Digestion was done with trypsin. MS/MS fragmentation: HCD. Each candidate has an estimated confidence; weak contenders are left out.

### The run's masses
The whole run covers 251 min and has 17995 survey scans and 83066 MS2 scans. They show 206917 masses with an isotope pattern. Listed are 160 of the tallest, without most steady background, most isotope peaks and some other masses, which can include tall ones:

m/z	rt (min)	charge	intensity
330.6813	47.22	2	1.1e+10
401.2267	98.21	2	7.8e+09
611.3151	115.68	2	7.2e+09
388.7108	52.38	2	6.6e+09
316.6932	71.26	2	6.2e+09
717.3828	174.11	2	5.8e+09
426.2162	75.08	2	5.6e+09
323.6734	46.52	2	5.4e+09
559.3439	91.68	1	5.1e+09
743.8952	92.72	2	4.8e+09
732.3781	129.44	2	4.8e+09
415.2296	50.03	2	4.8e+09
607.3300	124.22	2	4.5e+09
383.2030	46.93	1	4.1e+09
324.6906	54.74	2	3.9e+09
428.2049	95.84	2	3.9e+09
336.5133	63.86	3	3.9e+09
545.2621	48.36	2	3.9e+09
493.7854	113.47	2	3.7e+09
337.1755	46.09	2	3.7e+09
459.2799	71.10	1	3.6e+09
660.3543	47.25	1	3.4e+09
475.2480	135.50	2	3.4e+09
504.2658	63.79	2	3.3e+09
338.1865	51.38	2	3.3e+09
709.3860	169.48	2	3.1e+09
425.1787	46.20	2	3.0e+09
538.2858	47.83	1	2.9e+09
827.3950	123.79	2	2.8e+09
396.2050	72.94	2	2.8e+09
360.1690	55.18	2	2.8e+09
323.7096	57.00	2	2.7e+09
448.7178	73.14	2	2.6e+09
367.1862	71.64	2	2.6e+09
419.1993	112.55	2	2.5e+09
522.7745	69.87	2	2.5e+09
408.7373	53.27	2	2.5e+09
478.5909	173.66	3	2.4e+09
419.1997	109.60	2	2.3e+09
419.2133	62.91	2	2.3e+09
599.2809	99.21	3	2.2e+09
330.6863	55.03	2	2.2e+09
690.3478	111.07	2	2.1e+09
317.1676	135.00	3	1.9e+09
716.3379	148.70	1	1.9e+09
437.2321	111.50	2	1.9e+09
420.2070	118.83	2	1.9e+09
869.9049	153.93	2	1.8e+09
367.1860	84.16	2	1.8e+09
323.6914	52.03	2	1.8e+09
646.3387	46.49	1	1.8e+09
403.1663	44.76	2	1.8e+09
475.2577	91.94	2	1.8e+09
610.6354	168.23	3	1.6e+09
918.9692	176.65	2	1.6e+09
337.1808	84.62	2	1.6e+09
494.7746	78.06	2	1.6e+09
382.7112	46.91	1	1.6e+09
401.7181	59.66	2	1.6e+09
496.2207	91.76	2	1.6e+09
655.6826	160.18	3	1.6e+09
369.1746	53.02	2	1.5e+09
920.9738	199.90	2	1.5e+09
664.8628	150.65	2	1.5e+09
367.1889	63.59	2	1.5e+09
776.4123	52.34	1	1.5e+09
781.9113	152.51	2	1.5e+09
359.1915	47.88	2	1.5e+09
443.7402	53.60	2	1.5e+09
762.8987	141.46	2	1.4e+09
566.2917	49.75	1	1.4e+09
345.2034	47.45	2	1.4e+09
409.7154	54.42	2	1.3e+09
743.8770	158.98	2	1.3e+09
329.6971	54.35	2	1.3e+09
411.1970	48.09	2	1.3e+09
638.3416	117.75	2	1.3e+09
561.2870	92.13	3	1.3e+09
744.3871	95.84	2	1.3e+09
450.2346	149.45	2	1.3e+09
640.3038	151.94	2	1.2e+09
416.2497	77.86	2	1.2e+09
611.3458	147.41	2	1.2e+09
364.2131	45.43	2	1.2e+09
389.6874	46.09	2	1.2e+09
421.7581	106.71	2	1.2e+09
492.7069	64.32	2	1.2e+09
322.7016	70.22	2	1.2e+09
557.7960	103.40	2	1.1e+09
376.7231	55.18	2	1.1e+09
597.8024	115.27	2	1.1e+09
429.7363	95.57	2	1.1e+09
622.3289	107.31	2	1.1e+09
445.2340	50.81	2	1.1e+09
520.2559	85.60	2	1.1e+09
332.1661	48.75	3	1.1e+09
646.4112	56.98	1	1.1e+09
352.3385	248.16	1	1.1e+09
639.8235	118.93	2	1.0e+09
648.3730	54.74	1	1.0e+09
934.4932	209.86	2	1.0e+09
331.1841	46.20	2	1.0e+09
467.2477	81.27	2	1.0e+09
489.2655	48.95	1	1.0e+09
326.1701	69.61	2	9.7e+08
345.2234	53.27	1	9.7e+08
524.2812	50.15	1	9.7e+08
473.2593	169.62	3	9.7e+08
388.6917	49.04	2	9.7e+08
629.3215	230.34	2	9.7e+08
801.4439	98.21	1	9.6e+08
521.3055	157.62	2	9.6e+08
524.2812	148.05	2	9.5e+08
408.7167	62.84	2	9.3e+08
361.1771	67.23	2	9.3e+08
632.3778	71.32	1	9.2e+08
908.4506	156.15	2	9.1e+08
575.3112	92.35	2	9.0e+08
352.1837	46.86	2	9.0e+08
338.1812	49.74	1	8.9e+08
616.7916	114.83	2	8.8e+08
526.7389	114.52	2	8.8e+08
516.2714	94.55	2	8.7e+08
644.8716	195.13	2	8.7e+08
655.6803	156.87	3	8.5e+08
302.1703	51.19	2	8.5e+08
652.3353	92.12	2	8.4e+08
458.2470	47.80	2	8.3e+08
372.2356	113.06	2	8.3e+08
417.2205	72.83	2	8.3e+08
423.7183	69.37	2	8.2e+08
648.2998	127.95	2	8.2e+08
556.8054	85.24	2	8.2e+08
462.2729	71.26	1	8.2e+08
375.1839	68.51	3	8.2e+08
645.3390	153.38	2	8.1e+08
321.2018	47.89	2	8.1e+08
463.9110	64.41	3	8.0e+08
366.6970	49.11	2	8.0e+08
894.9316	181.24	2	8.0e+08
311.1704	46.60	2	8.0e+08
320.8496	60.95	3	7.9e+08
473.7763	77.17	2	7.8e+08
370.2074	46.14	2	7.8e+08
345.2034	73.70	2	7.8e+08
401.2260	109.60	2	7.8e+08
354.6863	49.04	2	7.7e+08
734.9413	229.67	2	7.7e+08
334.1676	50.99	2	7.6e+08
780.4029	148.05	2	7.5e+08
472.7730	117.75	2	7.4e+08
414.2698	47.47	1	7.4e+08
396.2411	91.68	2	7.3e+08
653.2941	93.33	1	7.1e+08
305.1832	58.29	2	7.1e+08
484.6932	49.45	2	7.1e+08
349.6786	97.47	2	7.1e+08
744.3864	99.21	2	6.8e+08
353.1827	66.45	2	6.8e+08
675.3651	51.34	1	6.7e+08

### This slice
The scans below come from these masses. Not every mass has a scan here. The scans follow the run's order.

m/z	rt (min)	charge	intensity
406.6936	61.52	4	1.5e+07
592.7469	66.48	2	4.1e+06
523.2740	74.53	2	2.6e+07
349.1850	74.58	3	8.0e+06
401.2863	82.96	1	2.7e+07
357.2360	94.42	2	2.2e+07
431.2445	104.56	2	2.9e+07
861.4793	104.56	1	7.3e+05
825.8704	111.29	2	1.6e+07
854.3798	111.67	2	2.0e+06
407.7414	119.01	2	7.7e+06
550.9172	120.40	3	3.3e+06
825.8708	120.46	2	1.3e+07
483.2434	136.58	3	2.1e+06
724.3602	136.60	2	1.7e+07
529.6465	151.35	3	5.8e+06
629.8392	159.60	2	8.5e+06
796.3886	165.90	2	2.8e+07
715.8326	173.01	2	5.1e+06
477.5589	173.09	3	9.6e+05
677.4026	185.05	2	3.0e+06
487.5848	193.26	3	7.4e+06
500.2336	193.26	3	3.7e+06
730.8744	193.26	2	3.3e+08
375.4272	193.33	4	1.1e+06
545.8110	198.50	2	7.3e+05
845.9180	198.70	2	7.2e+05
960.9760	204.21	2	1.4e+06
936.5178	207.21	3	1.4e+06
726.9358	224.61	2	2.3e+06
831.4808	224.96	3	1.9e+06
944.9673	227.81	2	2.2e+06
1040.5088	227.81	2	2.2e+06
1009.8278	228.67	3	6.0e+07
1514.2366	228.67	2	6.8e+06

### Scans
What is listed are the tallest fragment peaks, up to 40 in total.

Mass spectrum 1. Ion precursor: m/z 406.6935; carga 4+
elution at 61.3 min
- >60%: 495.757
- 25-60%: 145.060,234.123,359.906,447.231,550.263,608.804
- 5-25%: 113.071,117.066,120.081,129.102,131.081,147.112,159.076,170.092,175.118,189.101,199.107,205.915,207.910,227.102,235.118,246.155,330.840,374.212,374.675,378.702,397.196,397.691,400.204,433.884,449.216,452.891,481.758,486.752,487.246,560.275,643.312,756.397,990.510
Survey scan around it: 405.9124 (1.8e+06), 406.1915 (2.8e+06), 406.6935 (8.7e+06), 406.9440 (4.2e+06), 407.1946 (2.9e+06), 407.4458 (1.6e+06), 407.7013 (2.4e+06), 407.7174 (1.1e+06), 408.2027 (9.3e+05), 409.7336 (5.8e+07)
Assignment: SGGTPEPHLGME(+57.02)QAR
Match confidence: 0.30
Could also be: SGGTPEPHLGM(+57.02)EQAR (prob. 0.05)
Assignments (first sequence):
a2	117.066
b2	145.060
y1	175.118
y2	246.155
y3	374.212
y6 2+	374.675
y4	560.275

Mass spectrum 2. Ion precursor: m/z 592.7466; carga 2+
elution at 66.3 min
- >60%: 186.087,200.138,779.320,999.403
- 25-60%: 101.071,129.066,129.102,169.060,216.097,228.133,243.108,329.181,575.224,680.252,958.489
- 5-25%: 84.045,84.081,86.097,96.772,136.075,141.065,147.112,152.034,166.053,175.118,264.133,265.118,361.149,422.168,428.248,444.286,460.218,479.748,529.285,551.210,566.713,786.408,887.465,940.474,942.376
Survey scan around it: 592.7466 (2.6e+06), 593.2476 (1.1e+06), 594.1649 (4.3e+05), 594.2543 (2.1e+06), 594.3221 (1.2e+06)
Assignment: GQGYVEEC(+57.02)DK
Match confidence: 0.99
Assignments:
imm E-H2O	84.045
imm K-NH3	84.081
imm Q	101.071
y1-H2O	129.102
imm Y	136.075
y1	147.112
b2-NH3	169.060
b2	186.087
b3	243.108
y3	422.168
y4	551.210
y5	680.252
y6	779.320
y7	942.376
y8	999.403

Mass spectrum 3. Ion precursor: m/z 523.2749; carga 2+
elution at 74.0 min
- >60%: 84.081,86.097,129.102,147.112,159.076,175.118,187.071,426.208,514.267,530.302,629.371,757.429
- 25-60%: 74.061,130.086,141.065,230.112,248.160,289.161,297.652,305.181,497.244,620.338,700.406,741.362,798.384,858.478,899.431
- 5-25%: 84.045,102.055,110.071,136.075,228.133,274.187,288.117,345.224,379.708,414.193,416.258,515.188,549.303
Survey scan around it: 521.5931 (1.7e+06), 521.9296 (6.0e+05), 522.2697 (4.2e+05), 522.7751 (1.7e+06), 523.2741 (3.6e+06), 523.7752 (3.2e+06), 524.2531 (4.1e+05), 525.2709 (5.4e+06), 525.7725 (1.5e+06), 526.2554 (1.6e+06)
Assignment: RGPDAPFGTK
Match confidence: 0.99
Assignments:
imm T	74.061
imm K-NH3	84.081
y1-H2O	129.102
y1-NH3	130.086
y1	147.112
y2	248.160
b6 2+	297.652
y3	305.181
b4	426.208
b5	497.244
precursor-H2O 2+	514.267
y5	549.303
y6	620.338
b7	741.362
b8	798.384
b9	899.431

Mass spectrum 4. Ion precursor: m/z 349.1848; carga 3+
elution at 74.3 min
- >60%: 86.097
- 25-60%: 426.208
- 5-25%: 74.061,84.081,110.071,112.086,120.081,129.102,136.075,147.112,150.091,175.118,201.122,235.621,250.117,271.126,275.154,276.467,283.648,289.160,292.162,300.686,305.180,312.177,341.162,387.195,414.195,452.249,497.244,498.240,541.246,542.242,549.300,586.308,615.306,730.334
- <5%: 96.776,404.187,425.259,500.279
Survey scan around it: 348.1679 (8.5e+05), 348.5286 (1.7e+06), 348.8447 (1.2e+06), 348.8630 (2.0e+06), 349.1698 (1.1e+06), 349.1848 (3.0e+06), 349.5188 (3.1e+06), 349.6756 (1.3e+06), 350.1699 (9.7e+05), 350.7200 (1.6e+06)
Same neutral mass as scan 3, at another charge and at about the same time. Recurring here: scan 3's b4, b5, y1, y3 and y5.
Assignment: RGPDAPFGTK
Match confidence: 0.99
Assignments:
y1 2+	74.061
imm K-NH3	84.081
imm R-NH3	112.086
imm F	120.081
y1-H2O	129.102
y1	147.112
y5 2+	275.154
y3	305.180
b4	426.208
y4	452.249
b5	497.244
y5	549.300

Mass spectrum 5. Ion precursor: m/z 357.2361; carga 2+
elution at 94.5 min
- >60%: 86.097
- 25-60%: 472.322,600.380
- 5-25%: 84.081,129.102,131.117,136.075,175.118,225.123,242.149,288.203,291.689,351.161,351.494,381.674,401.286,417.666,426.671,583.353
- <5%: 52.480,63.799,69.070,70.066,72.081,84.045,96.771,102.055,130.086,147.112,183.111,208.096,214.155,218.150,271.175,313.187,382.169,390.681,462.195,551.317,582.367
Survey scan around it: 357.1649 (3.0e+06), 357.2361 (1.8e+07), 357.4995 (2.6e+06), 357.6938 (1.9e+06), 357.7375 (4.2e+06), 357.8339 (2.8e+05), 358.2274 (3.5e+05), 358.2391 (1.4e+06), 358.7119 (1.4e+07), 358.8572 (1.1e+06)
Assignment: LAGALLR
Match confidence: 0.25
Could also be: LAGAILR (prob. 0.25); LAGALIR (prob. 0.25)
Assignments (first sequence):
imm L/I	86.097
y1	175.118
a3	214.155
b3	242.149
y2-NH3	271.175
y2	288.203
b4	313.187
y3	401.286
y4	472.322
y6-NH3	583.353
y6	600.380

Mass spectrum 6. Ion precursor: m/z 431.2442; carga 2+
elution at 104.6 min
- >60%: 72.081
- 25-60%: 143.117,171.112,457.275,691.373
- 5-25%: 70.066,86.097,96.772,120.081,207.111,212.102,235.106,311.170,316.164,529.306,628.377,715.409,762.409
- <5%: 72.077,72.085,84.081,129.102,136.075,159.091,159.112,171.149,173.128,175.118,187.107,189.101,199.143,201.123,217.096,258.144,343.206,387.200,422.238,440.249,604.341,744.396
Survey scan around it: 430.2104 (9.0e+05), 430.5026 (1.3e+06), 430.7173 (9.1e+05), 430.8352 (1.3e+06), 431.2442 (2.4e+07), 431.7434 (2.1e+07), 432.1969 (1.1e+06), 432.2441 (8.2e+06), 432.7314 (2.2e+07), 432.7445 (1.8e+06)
Assignment: VASFPNVK
Match confidence: 0.98
Assignments:
imm P	70.066
imm V	72.081
imm K-NH3	84.081
imm F	120.081
y1-H2O	129.102
a2	143.117
b2	171.112
int. SF-CO	207.111
int. PN	212.102
int. SF-H2O	217.096
int. SF	235.106
b3	258.144
int. PNV	311.170
b4-H2O	387.200
precursor-H2O 2+	422.238
y4-NH3	440.249
y4	457.275
y5	604.341
y6	691.373
y7-H2O	744.396
y7	762.409

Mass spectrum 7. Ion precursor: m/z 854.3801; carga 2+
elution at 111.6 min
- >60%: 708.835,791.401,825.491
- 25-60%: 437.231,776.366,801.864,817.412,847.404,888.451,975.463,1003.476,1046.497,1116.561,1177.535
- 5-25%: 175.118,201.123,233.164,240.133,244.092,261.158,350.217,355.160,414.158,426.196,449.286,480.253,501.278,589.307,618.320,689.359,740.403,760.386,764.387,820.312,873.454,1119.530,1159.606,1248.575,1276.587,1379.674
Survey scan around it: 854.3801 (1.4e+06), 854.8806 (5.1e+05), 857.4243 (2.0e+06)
Assignment: (+57.02)-ADSTC(+57.02)VDAAAATAAAER
Match confidence: 0.25
Could also be: AD(+57.02)STC(+57.02)VDAAAATAAAER (prob. 0.15)
Assignments (first sequence):
y1	175.118
b2	244.092
b4-H2O	414.158
y6	618.320
y7	689.359
y8	760.386
y12	1116.561
y13	1276.587

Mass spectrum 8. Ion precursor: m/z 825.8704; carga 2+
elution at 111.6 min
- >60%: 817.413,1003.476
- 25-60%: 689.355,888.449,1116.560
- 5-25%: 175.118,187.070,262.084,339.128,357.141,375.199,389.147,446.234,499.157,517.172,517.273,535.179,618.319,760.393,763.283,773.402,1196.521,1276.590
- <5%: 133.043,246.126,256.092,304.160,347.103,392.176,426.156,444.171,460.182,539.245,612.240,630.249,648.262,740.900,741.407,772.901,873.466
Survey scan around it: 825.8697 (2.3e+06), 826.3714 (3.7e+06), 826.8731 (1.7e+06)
Assignment: ADSTC(+57.02)VDAAAATAAAER
Match confidence: 0.99
Assignments:
imm C(cam)	133.043
y1	175.118
b2	187.070
b3-H2O	256.092
y2	304.160
b4-H2O	357.141
y3	375.199
y4	446.234
b5-H2O	517.172
y5	517.273
b5	535.179
y6	618.319
y7	689.355
y8	760.393
y12	1116.560
y13	1276.590

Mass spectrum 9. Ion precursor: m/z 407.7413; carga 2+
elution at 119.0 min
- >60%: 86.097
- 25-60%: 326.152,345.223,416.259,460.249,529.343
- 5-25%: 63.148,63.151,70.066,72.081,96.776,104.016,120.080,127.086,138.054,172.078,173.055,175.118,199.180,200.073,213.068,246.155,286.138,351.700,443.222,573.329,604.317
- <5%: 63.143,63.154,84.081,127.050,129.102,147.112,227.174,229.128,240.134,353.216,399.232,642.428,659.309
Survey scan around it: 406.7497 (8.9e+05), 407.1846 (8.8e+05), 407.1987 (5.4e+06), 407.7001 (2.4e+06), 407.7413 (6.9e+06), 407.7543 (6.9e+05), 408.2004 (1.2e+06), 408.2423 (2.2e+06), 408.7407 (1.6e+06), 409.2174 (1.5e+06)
Assignment: GDLLAVAR
Match confidence: 0.95
Assignments:
imm V	72.081
imm L/I	86.097
b2	173.055
y1	175.118
int. LL-CO	199.180
int. LL	227.174
y2-NH3	229.128
y2	246.155
b3	286.138
y3	345.223
y4	416.259
y5	529.343
y6	642.428

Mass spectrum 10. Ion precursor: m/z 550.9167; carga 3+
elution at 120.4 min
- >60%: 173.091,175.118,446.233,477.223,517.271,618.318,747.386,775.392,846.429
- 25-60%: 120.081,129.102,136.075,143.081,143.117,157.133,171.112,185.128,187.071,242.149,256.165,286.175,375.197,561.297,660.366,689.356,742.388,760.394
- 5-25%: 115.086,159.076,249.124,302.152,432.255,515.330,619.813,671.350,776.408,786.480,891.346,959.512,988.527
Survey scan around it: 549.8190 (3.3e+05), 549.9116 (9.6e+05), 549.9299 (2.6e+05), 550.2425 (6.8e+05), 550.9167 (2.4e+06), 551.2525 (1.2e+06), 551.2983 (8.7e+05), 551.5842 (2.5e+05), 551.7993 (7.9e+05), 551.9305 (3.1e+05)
The same neutral mass as scan 8, at another charge, but 9 min later. Shared peaks include scan 8's b2, y1, y3, y4, y5, y6, y7 and y8.
Assignment: ADSTC(+57.02)VDAAAATAAAER
Match confidence: 0.99
Assignments:
a2	159.076
y1	175.118
b2	187.071
y3	375.197
y4	446.233
y5	517.271
y6	618.318
y7-H2O	671.350
y7	689.356
y8-H2O	742.388
y8	760.394
b9	891.346

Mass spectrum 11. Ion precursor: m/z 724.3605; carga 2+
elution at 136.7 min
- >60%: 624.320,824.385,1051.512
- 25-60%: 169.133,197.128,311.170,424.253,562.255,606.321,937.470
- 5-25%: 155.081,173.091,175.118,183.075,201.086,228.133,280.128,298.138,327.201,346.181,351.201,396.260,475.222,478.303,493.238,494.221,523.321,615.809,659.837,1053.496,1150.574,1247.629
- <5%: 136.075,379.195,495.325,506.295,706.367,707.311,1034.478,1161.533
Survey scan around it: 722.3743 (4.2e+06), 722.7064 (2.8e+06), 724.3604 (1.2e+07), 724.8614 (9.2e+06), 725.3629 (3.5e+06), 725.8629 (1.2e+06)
Assignment: EAPVNLVYSEGNR
Match confidence: 0.99
Assignments:
imm Y	136.075
int. PV-CO	169.133
a2	173.091
y1	175.118
b2-H2O	183.075
int. PV	197.128
b2	201.086
int. NL	228.133
b3-H2O	280.128
b3	298.138
int. PVN	311.170
int. VNL	327.201
y3	346.181
b4-H2O	379.195
int. PVNL	424.253
y4	475.222
b5-H2O	493.238
b5-NH3	494.221
int. PVNLV	523.321
y5	562.255
b6-H2O	606.321
y11-NH3 2+	615.809
y11 2+	624.320
y12 2+	659.837
b7-NH3	706.367
y6-H2O	707.311
y7	824.385
y8	937.470
y9-NH3	1034.478
y9	1051.512
y10	1150.574
y11	1247.629

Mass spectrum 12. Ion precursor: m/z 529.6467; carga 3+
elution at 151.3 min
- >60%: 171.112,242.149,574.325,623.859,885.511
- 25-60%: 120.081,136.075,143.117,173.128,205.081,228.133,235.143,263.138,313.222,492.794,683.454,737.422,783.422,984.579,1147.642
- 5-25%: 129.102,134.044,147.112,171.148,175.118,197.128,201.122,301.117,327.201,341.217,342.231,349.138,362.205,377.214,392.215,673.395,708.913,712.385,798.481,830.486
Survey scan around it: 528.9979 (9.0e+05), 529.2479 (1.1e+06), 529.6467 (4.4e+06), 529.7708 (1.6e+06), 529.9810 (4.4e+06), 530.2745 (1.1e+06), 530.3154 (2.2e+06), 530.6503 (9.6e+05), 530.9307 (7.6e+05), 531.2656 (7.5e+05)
Assignment: LGAVVYVSDIRPAVK
Match confidence: 0.99
Assignments:
y1-H2O	129.102
imm Y	136.075
a2	143.117
y1	147.112
b2	171.112
int. GAV	228.133
int. VY-CO	235.143
b3	242.149
int. VY	263.138
a4	313.222
int. GAVV	327.201
b4	341.217
y6 2+	342.231
int. VVY	362.205
y9 2+	492.794
y10 2+	574.325
y11 2+	623.859
y12 2+	673.395
y6	683.454
y13 2+	708.913
y14 2+	737.422
y7	798.481
y8	885.511
y9	984.579
y10	1147.642

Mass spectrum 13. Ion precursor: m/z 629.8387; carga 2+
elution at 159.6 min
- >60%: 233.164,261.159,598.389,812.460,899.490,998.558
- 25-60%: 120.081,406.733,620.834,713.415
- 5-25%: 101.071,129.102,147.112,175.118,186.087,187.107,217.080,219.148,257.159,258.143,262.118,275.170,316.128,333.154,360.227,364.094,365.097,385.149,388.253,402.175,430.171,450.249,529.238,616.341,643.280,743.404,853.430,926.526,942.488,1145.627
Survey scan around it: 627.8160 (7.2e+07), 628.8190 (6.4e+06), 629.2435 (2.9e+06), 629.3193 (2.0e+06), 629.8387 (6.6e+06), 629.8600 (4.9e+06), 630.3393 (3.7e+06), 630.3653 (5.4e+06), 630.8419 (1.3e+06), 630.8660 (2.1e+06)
Assignment: QGFNVDPLLQK
Match confidence: 0.90
Assignments:
a1	101.071
imm F	120.081
y1-H2O	129.102
y1	147.112
b2	186.087
y2-H2O	257.159
y2-NH3	258.143
y2	275.170
b3-NH3	316.128
b3	333.154
y3	388.253
b4-NH3	430.171
b5-NH3	529.238
y5	598.389
precursor-H2O 2+	620.834
b6-H2O	643.280
y6	713.415
y8	926.526

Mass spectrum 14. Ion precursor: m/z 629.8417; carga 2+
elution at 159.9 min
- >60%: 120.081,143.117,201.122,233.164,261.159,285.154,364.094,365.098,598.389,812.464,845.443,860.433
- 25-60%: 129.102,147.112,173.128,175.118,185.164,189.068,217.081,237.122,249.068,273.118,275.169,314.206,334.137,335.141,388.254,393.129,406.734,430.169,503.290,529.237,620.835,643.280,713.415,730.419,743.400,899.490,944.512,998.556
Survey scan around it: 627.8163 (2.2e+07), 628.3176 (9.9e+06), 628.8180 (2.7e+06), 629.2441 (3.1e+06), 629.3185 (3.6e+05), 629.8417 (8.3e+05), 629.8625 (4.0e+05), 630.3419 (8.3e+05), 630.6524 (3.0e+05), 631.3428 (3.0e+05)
The same precursor as scan 13 and at about the same time. Recurring here: scan 13's y1, y2, y3, y5 and y6.
Assignment: QGFNVDPLLQK
Match confidence: 0.99
Assignments:
imm F	120.081
y1-H2O	129.102
y1	147.112
y2	275.169
y3	388.254
b4-NH3	430.169
b5-NH3	529.237
y5	598.389
precursor-H2O 2+	620.835
b6-H2O	643.280
y6	713.415

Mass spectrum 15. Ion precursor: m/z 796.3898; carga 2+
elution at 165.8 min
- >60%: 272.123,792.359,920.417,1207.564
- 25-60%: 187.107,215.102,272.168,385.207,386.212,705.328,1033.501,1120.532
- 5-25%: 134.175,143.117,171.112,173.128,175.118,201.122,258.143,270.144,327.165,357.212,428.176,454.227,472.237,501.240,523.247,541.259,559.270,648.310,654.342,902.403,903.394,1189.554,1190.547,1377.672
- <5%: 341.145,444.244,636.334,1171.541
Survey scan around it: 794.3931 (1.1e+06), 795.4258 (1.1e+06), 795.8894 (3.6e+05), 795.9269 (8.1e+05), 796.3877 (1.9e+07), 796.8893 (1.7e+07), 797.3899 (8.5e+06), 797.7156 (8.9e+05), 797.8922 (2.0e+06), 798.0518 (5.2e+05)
Assignment: E(+14.02)AGLSSIQSGFDNPR
Match confidence: 0.85
Assignments:
int. GL-CO	143.117
int. GL	171.112
int. LS-CO	173.128
y1	175.118
a2	187.107
int. LS	201.122
b2	215.102
int. GLS	258.143
b3	272.123
y2	272.168
a4	357.212
b4	385.207
y3	386.212
a5	444.244
b5-H2O	454.227
b5	472.237
y4	501.240
b6-H2O	541.259
b6	559.270
y5	648.310
b7-H2O	654.342
y6	705.328
y7	792.359
y8-H2O	902.403
y8-NH3	903.394
y8	920.417
y9	1033.501
y10	1120.532
y11-NH3	1190.547
y11	1207.564
y13	1377.672

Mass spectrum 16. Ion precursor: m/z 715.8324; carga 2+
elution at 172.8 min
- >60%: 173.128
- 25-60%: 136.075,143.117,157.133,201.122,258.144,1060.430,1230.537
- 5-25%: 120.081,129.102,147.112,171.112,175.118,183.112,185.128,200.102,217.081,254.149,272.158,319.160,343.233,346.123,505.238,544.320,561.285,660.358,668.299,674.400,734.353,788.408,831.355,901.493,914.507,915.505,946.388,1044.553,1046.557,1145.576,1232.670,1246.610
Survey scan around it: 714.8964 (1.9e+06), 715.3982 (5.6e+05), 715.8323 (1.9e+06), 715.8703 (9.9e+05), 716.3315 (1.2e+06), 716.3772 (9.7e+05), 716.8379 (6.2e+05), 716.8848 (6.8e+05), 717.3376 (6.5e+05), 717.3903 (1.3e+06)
Assignment: SLGINDYYWGDK
Match confidence: 0.99
Assignments:
y1-H2O	129.102
imm Y	136.075
int. LG-CO	143.117
y1	147.112
int. LG	171.112
a2	173.128
b2-H2O	183.112
b2	201.122
b3	258.144
y3	319.160
y4	505.238
y5	668.299
y7	946.388
y8	1060.430
y10	1230.537

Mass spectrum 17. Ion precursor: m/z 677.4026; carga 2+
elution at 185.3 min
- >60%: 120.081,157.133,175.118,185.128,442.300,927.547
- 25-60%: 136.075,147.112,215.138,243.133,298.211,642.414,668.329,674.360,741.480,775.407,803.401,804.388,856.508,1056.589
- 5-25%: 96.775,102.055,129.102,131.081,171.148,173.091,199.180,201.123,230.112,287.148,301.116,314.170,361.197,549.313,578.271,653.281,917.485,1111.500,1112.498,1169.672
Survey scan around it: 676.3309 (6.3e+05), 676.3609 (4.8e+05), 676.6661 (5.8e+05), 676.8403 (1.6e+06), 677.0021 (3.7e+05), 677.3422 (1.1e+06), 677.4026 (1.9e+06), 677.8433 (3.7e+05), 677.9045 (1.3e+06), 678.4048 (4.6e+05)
Assignment: ALLEADVSLPVVK
Match confidence: 0.99
Assignments:
imm E	102.055
y1-H2O	129.102
y1	147.112
a2	157.133
b2	185.128
int. SL	201.123
int. LE-CO	215.138
int. LE	243.133
b3	298.211
int. LEA	314.170
y4	442.300
y6	642.414
y7	741.480
y8	856.508
y9	927.547
y10	1056.589
y11	1169.672

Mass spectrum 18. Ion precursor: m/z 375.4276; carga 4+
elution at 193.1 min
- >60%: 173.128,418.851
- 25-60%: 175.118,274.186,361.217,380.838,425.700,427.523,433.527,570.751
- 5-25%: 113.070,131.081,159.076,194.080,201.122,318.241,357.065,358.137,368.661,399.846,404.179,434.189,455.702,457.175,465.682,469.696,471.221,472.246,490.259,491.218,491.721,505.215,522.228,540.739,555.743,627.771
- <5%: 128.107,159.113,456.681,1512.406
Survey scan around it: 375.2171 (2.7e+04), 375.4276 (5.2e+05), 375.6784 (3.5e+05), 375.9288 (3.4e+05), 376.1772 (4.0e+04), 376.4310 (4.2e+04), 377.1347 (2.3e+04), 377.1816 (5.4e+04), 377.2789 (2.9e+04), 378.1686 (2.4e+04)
Assignment: SLGTPLEAM(+15.99)AEAVR with a calcium ion in place of two protons (+37.947 Da) (unlocalised)
Match confidence: 0.40
Assignments:
a2	173.128
y1	175.118
b2	201.122
y2	274.186
y8-H2O 2+	456.681
y8-NH3 2+	457.175
y8 2+	465.682
y9 2+	522.228
y10 2+	570.751

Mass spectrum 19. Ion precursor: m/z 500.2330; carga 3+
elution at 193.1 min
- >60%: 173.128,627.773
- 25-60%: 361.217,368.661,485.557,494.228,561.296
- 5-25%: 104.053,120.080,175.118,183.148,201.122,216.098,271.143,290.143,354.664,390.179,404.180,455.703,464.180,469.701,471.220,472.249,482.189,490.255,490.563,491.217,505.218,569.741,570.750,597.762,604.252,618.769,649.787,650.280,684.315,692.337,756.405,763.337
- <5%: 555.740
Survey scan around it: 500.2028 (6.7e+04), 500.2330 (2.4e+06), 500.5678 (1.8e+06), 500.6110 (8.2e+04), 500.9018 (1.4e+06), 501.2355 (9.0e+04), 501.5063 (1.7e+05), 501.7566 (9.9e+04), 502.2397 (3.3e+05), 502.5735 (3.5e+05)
Assignment: SLGTPLEAM(+15.99)AEAVR with a calcium ion in place of two protons (+37.947 Da) (unlocalised)
Match confidence: 0.40
Assignments:
imm M	104.053
a2	173.128
y1	175.118
b2	201.122
y13 3+	471.220
precursor-H2O 3+	494.228
y10 2+	570.750
y12 2+	649.787
y6	692.337

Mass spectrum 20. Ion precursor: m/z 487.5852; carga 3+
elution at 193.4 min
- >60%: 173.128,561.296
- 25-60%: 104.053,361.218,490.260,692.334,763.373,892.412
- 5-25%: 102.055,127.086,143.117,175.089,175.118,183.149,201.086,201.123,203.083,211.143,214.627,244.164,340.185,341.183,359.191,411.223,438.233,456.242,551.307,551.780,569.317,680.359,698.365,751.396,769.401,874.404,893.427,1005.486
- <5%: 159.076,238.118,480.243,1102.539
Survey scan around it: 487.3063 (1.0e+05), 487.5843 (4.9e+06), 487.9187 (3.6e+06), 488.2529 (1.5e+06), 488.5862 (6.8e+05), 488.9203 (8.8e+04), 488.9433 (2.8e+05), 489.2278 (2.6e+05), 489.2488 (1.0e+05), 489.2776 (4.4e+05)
Assignment: SLGTPLEAM(+15.99)AEAVR
Match confidence: 0.99
Assignments:
imm E	102.055
imm M	104.053
int. GT	159.076
a2	173.128
y1	175.118
int. PL-CO	183.149
int. EA	201.086
b2	201.123
int. PL	211.143
int. PLE	340.185
b4-H2O	341.183
b4	359.191
int. PLEA	411.223
b5-H2O	438.233
b5	456.242
b6-H2O	551.307
y10 2+	551.780
b6	569.317
b7-H2O	680.359
y6	692.334
b7	698.365
b8-H2O	751.396
y7	763.373
b8	769.401
y8-H2O	874.404
y8	892.412
y9	1005.486
y10	1102.539

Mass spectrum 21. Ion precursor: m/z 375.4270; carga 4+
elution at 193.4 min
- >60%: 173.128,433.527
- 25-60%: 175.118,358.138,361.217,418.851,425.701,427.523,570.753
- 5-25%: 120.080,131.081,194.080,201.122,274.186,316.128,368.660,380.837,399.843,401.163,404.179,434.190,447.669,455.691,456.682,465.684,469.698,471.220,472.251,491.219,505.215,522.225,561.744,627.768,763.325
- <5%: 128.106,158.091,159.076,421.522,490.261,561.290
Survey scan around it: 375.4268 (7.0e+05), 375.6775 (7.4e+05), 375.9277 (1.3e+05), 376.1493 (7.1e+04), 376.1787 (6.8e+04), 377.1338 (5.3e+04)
Assignment: SLGTPLEAM(+15.99)AEAVR + a calcium ion in place of two protons (+37.947 Da) (site open)
Match confidence: 0.40
Assignments:
y1-NH3	158.091
a2	173.128
y1	175.118
b2	201.122
y2	274.186
y8-H2O 2+	456.682
y8 2+	465.684
y9 2+	522.225
y10-H2O 2+	561.744
y10 2+	570.753

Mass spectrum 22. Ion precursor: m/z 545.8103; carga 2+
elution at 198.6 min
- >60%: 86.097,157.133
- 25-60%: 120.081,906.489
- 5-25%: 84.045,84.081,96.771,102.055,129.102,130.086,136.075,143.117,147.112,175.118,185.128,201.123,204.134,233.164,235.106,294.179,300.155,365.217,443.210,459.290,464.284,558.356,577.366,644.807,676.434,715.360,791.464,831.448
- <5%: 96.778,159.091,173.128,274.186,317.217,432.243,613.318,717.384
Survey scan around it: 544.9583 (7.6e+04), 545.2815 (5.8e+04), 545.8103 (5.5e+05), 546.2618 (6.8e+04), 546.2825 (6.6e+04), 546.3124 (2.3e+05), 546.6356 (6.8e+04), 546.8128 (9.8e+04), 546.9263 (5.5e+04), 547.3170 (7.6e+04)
Assignment: ALDDVLVAFK
Match confidence: 0.99
Assignments:
imm K-NH3	84.081
imm L/I	86.097
imm F	120.081
y1-H2O	129.102
y1-NH3	130.086
y1	147.112
a2	157.133
b2	185.128
y2	294.179
b3	300.155
y3	365.217
int. LDDV	443.210
y4	464.284
y5	577.366
y6	676.434
y7	791.464
y8	906.489

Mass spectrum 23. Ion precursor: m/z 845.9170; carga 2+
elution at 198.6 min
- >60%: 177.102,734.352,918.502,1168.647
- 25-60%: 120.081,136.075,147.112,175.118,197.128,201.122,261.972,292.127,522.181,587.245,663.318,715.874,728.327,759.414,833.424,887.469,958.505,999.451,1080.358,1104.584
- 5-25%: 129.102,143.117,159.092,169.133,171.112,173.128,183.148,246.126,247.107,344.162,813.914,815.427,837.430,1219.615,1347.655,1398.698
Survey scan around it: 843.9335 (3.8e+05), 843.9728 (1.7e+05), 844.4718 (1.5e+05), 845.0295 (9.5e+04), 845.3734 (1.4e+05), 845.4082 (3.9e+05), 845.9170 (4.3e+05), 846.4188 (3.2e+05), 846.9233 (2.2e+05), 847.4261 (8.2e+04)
Assignment: PVM(+15.99)QDWPGLIEAYR
Match confidence: 0.90
Assignments:
imm Y	136.075
imm W	159.092
a2	169.133
y1	175.118
b2	197.128
b3	344.162
b5	587.245
precursor-CH4SO 2+	813.914
y8	918.502
y9	1104.584
y10	1219.615
y11	1347.655

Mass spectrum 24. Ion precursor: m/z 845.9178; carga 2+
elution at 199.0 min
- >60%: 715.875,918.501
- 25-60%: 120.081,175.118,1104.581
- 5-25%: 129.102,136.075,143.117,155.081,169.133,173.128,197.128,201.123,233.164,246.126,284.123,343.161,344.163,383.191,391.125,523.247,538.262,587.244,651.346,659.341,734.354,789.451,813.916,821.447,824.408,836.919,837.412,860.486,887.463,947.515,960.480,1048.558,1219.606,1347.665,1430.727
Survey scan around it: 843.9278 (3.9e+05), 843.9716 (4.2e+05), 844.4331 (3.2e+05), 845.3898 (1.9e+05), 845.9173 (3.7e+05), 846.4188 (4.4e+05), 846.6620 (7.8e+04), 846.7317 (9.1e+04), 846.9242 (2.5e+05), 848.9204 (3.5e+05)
Same precursor as scan 23 and at about the same time. The peaks in common include scan 23's b2, b3, b5, y1, y8, y9, y10 and y11.
Assignment: PVM(+15.99)QDWPGLIEAYR
Match confidence: 0.99
Assignments:
imm Y	136.075
int. PG	155.081
a2	169.133
y1	175.118
b2	197.128
b3	344.163
int. M(+15.99)QD	391.125
b5-CH4SO	523.247
y4	538.262
b5	587.244
y5	651.346
precursor-CH4SO 2+	813.916
y7	821.447
y8	918.501
y9	1104.581
y10	1219.606
y11	1347.665

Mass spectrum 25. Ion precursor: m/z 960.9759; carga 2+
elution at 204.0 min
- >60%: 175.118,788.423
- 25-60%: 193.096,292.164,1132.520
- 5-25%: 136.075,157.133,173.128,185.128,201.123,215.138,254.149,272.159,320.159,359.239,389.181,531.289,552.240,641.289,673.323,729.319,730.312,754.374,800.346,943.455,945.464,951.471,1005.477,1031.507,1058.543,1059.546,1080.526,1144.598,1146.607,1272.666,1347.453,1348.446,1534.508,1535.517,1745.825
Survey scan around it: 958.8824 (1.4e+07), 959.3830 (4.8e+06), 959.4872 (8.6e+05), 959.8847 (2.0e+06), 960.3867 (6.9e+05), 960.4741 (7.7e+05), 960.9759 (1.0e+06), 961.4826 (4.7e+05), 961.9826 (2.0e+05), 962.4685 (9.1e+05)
Assignment: EIATAYN(+0.98)VLDDAEGVALR
Match confidence: 0.60
Assignments:
imm Y	136.075
y1	175.118
a2	215.138
y3	359.239
y9	945.464
y10	1058.543
y10 isotope	1059.546

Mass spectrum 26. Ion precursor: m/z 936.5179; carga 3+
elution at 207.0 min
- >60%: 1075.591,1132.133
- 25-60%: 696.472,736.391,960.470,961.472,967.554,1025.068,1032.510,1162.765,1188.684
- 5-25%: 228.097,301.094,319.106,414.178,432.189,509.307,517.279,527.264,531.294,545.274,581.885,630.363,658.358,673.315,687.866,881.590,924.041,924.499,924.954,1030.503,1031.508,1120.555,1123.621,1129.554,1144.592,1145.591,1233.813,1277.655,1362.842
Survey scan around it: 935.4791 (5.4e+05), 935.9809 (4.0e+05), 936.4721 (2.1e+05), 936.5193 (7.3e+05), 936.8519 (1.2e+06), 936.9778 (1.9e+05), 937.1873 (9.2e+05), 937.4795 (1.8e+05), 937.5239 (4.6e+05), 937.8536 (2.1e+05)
Assignment: GC(+57.02)TLLLTDSGGLQEEAPALGKPVLVLR
Match confidence: 0.90
Assignments:
b3-H2O	301.094
b3	319.106
b4-H2O	414.178
b4	432.189
a5	517.279
b5-H2O	527.264
b5	545.274
y11 2+	581.885
a6	630.363
b6	658.358
y6	696.472
y8	881.590
y18 2+	924.041
b9	961.472
y19 2+	967.554
y20 2+	1025.068
y21 2+	1075.591
y22-NH3 2+	1123.621
y22 2+	1132.133
b23-H2O 2+	1145.591
y11	1162.765
y23 2+	1188.684
y13	1362.842

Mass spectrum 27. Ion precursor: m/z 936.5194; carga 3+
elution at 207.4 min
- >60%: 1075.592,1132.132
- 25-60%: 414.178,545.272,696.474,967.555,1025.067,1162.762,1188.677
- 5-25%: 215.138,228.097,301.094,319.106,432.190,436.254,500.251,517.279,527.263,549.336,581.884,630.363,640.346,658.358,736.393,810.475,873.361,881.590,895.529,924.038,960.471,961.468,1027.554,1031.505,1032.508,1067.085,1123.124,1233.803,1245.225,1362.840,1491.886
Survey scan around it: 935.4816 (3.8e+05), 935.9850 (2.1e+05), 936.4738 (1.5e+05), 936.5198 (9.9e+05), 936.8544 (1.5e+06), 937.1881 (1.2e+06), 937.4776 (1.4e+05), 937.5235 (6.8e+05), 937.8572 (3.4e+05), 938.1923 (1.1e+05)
Same precursor as scan 26 and at about the same time. The peaks in common include that scan's y11 2+, y13, y18 2+, y19 2+, y20 2+, y21 2+, y22 2+ and y23 2+.
Assignment: GC(+57.02)TLLLTDSGGLQEEAPALGKPVLVLR
Match confidence: 0.90
Assignments:
int. TL	215.138
b3-H2O	301.094
b3	319.106
b4-H2O	414.178
b4	432.190
a5	517.279
b5-H2O	527.263
b5	545.272
y11 2+	581.884
a6	630.363
b6-H2O	640.346
b6	658.358
y6	696.474
y15 2+	810.475
y8	881.590
y17 2+	895.529
y18 2+	924.038
b9	961.468
y19 2+	967.555
y20 2+	1025.067
y21-NH3 2+	1067.085
y21 2+	1075.592
y22-H2O 2+	1123.124
y22 2+	1132.132
y11	1162.762
y23 2+	1188.677
y12	1233.803
y24 2+	1245.225
y13	1362.840
y14	1491.886

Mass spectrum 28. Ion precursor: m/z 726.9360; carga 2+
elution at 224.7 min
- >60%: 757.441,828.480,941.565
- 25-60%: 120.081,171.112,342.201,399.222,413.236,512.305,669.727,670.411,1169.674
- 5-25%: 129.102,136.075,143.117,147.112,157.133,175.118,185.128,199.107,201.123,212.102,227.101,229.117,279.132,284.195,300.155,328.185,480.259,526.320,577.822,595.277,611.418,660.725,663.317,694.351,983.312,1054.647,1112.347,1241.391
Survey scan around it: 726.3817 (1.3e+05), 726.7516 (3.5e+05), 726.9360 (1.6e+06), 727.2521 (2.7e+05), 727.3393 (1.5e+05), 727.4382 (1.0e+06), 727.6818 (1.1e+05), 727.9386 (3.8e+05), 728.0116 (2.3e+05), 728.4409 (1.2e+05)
Assignment: VAIDLLASPAELLK
Match confidence: 0.99
Assignments:
y1-H2O	129.102
a2	143.117
y1	147.112
int. AI-CO	157.133
b2	171.112
int. AI	185.128
int. ID-CO	201.123
int. ID	229.117
b3	284.195
int. AID	300.155
int. IDL	342.201
b4	399.222
int. AIDL	413.236
b5	512.305
y6	670.411
y7	757.441
y8	828.480
y9	941.565
y10	1054.647
y11	1169.674

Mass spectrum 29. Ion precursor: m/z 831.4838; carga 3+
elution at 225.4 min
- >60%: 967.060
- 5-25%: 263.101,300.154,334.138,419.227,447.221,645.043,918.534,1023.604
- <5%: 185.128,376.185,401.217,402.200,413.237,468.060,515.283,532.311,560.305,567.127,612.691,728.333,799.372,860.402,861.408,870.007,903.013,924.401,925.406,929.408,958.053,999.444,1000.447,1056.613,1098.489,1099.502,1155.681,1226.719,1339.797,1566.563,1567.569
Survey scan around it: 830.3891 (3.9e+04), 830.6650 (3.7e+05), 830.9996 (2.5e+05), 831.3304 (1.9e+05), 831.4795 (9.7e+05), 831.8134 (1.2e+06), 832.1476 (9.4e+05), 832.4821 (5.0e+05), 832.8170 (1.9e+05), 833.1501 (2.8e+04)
Assignment: FDAILPPGTGAILAVAASRPTVVAGK
Match confidence: 0.90
Assignments:
int. AI	185.128
b2	263.101
int. DAI	300.154
b3	334.138
int. DAIL	413.237
a4	419.227
b4	447.221
a5	532.311
b5	560.305
y19 2+	870.007
y20 2+	918.534
y21-H2O 2+	958.053
y21 2+	967.060
y22 2+	1023.604
y11	1056.613
y12	1155.681
y13	1226.719
y14	1339.797

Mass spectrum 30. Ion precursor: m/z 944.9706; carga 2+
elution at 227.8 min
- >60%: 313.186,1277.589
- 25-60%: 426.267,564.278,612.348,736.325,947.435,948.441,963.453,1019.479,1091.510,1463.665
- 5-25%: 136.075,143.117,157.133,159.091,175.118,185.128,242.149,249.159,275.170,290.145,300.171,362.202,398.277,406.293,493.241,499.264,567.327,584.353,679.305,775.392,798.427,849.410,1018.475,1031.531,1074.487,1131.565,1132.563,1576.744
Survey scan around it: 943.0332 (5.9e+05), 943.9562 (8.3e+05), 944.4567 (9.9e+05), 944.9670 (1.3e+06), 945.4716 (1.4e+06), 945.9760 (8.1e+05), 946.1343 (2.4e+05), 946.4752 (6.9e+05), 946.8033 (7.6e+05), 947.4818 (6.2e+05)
Assignment: LAQLWWQNIGDAMSGAK
Match confidence: 0.99
Assignments:
a2	157.133
imm W	159.091
b2	185.128
int. QL	242.149
y3	275.170
int. LW	300.171
b3	313.186
y4	362.202
a4	398.277
b4	426.267
y5	493.241
int. AQLW	499.264
y6	564.278
a5	584.353
b5	612.348
y7	679.305
y8	736.325
b6	798.427
y9	849.410
y10	963.453
y11-NH3	1074.487
y11	1091.510
y12	1277.589
y13	1463.665
y14	1576.744

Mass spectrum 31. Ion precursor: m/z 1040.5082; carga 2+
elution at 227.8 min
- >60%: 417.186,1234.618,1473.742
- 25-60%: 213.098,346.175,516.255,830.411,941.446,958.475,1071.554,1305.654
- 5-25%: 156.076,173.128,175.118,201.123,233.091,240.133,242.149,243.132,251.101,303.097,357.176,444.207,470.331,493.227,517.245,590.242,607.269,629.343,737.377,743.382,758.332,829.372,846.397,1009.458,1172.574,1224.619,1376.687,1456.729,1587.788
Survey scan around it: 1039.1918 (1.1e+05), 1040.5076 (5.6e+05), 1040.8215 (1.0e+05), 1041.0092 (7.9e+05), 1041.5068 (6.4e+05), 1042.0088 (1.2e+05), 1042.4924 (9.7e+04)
Assignment: YSLENPAAYIQSNLVGFGH
Match confidence: 0.99
Assignments:
y1	156.076
int. SL-CO	173.128
int. SL	201.123
y2	213.098
b2-H2O	233.091
int. PAA	240.133
int. IQ	242.149
int. LE	243.132
b2	251.101
b3-H2O	346.175
int. LEN	357.176
y4	417.186
int. SLEN	444.207
b4	493.227
y5	516.255
b5-NH3	590.242
b5	607.269
y6	629.343
y14 2+	737.377
y7	743.382
b7-NH3	758.332
b8-NH3	829.372
y8	830.411
b8	846.397
y9-NH3	941.446
y9	958.475
b9	1009.458
y10	1071.554
y11	1234.618
y12	1305.654
y13	1376.687
y14-NH3	1456.729
y14	1473.742
y15	1587.788

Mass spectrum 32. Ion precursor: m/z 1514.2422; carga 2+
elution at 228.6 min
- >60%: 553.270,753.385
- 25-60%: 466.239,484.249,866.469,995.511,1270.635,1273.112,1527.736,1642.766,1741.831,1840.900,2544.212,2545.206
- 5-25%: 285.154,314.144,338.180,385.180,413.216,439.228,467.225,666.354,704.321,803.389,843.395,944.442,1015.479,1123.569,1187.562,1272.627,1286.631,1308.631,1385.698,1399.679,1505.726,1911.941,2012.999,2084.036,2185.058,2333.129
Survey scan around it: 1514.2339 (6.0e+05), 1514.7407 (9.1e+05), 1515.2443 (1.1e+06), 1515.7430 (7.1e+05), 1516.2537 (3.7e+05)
Assignment: VGQQAPDFTATAVVDQEFKEISLSQYR
Match confidence: 0.90
Assignments:
b3	285.154
int. GQQ	314.144
y2	338.180
int. GQQA	385.180
b4	413.216
y3	466.239
b5-NH3	467.225
b5	484.249
y4	553.270
y5	666.354
y6	753.385
b8	843.395
y7	866.469
b9	944.442
y8	995.511
b10	1015.479
b12	1187.562
y22 2+	1272.627
b24-NH3 2+	1273.112
b13	1286.631
b14	1385.698
precursor-NH3 2+	1505.726

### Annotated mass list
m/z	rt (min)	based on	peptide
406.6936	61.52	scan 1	SGGTPEPHLGME(+57.02)QAR (only a guess)
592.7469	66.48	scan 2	GQGYVEEC(+57.02)DK
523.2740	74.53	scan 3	RGPDAPFGTK
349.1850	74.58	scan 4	RGPDAPFGTK
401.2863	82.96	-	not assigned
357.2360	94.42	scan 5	LAGALLR (only a guess)
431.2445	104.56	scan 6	VASFPNVK
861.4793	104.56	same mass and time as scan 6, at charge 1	VASFPNVK
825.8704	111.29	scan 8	ADSTC(+57.02)VDAAAATAAAER
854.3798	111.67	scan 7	(+57.02)-ADSTC(+57.02)VDAAAATAAAER (only a guess)
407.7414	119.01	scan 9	GDLLAVAR
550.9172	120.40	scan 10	ADSTC(+57.02)VDAAAATAAAER
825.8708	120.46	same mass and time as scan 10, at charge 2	ADSTC(+57.02)VDAAAATAAAER
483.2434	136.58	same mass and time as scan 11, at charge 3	EAPVNLVYSEGNR
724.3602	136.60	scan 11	EAPVNLVYSEGNR
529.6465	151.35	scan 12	LGAVVYVSDIRPAVK
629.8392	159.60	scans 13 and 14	QGFNVDPLLQK
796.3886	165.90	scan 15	E(+14.02)AGLSSIQSGFDNPR
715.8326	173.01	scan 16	SLGINDYYWGDK
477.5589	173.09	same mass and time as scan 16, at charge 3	SLGINDYYWGDK
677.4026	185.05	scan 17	ALLEADVSLPVVK
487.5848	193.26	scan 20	SLGTPLEAM(+15.99)AEAVR
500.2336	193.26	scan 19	SLGTPLEAM(+15.99)AEAVR with a calcium ion in place of two protons (+37.947 Da); the site is not settled (only a guess)
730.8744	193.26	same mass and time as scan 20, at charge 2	SLGTPLEAM(+15.99)AEAVR
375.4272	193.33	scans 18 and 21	SLGTPLEAM(+15.99)AEAVR and a calcium ion in place of two protons (+37.947 Da), position not fixed by the fragments (only a guess)
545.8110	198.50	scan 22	ALDDVLVAFK
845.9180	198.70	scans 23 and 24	PVM(+15.99)QDWPGLIEAYR
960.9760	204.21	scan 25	EIATAYN(+0.98)VLDDAEGVALR (uncertain)
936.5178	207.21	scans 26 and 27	GC(+57.02)TLLLTDSGGLQEEAPALGKPVLVLR
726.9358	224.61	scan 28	VAIDLLASPAELLK
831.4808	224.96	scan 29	FDAILPPGTGAILAVAASRPTVVAGK
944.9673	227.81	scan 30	LAQLWWQNIGDAMSGAK
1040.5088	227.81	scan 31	YSLENPAAYIQSNLVGFGH
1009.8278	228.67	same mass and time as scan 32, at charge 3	VGQQAPDFTATAVVDQEFKEISLSQYR
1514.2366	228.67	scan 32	VGQQAPDFTATAVVDQEFKEISLSQYR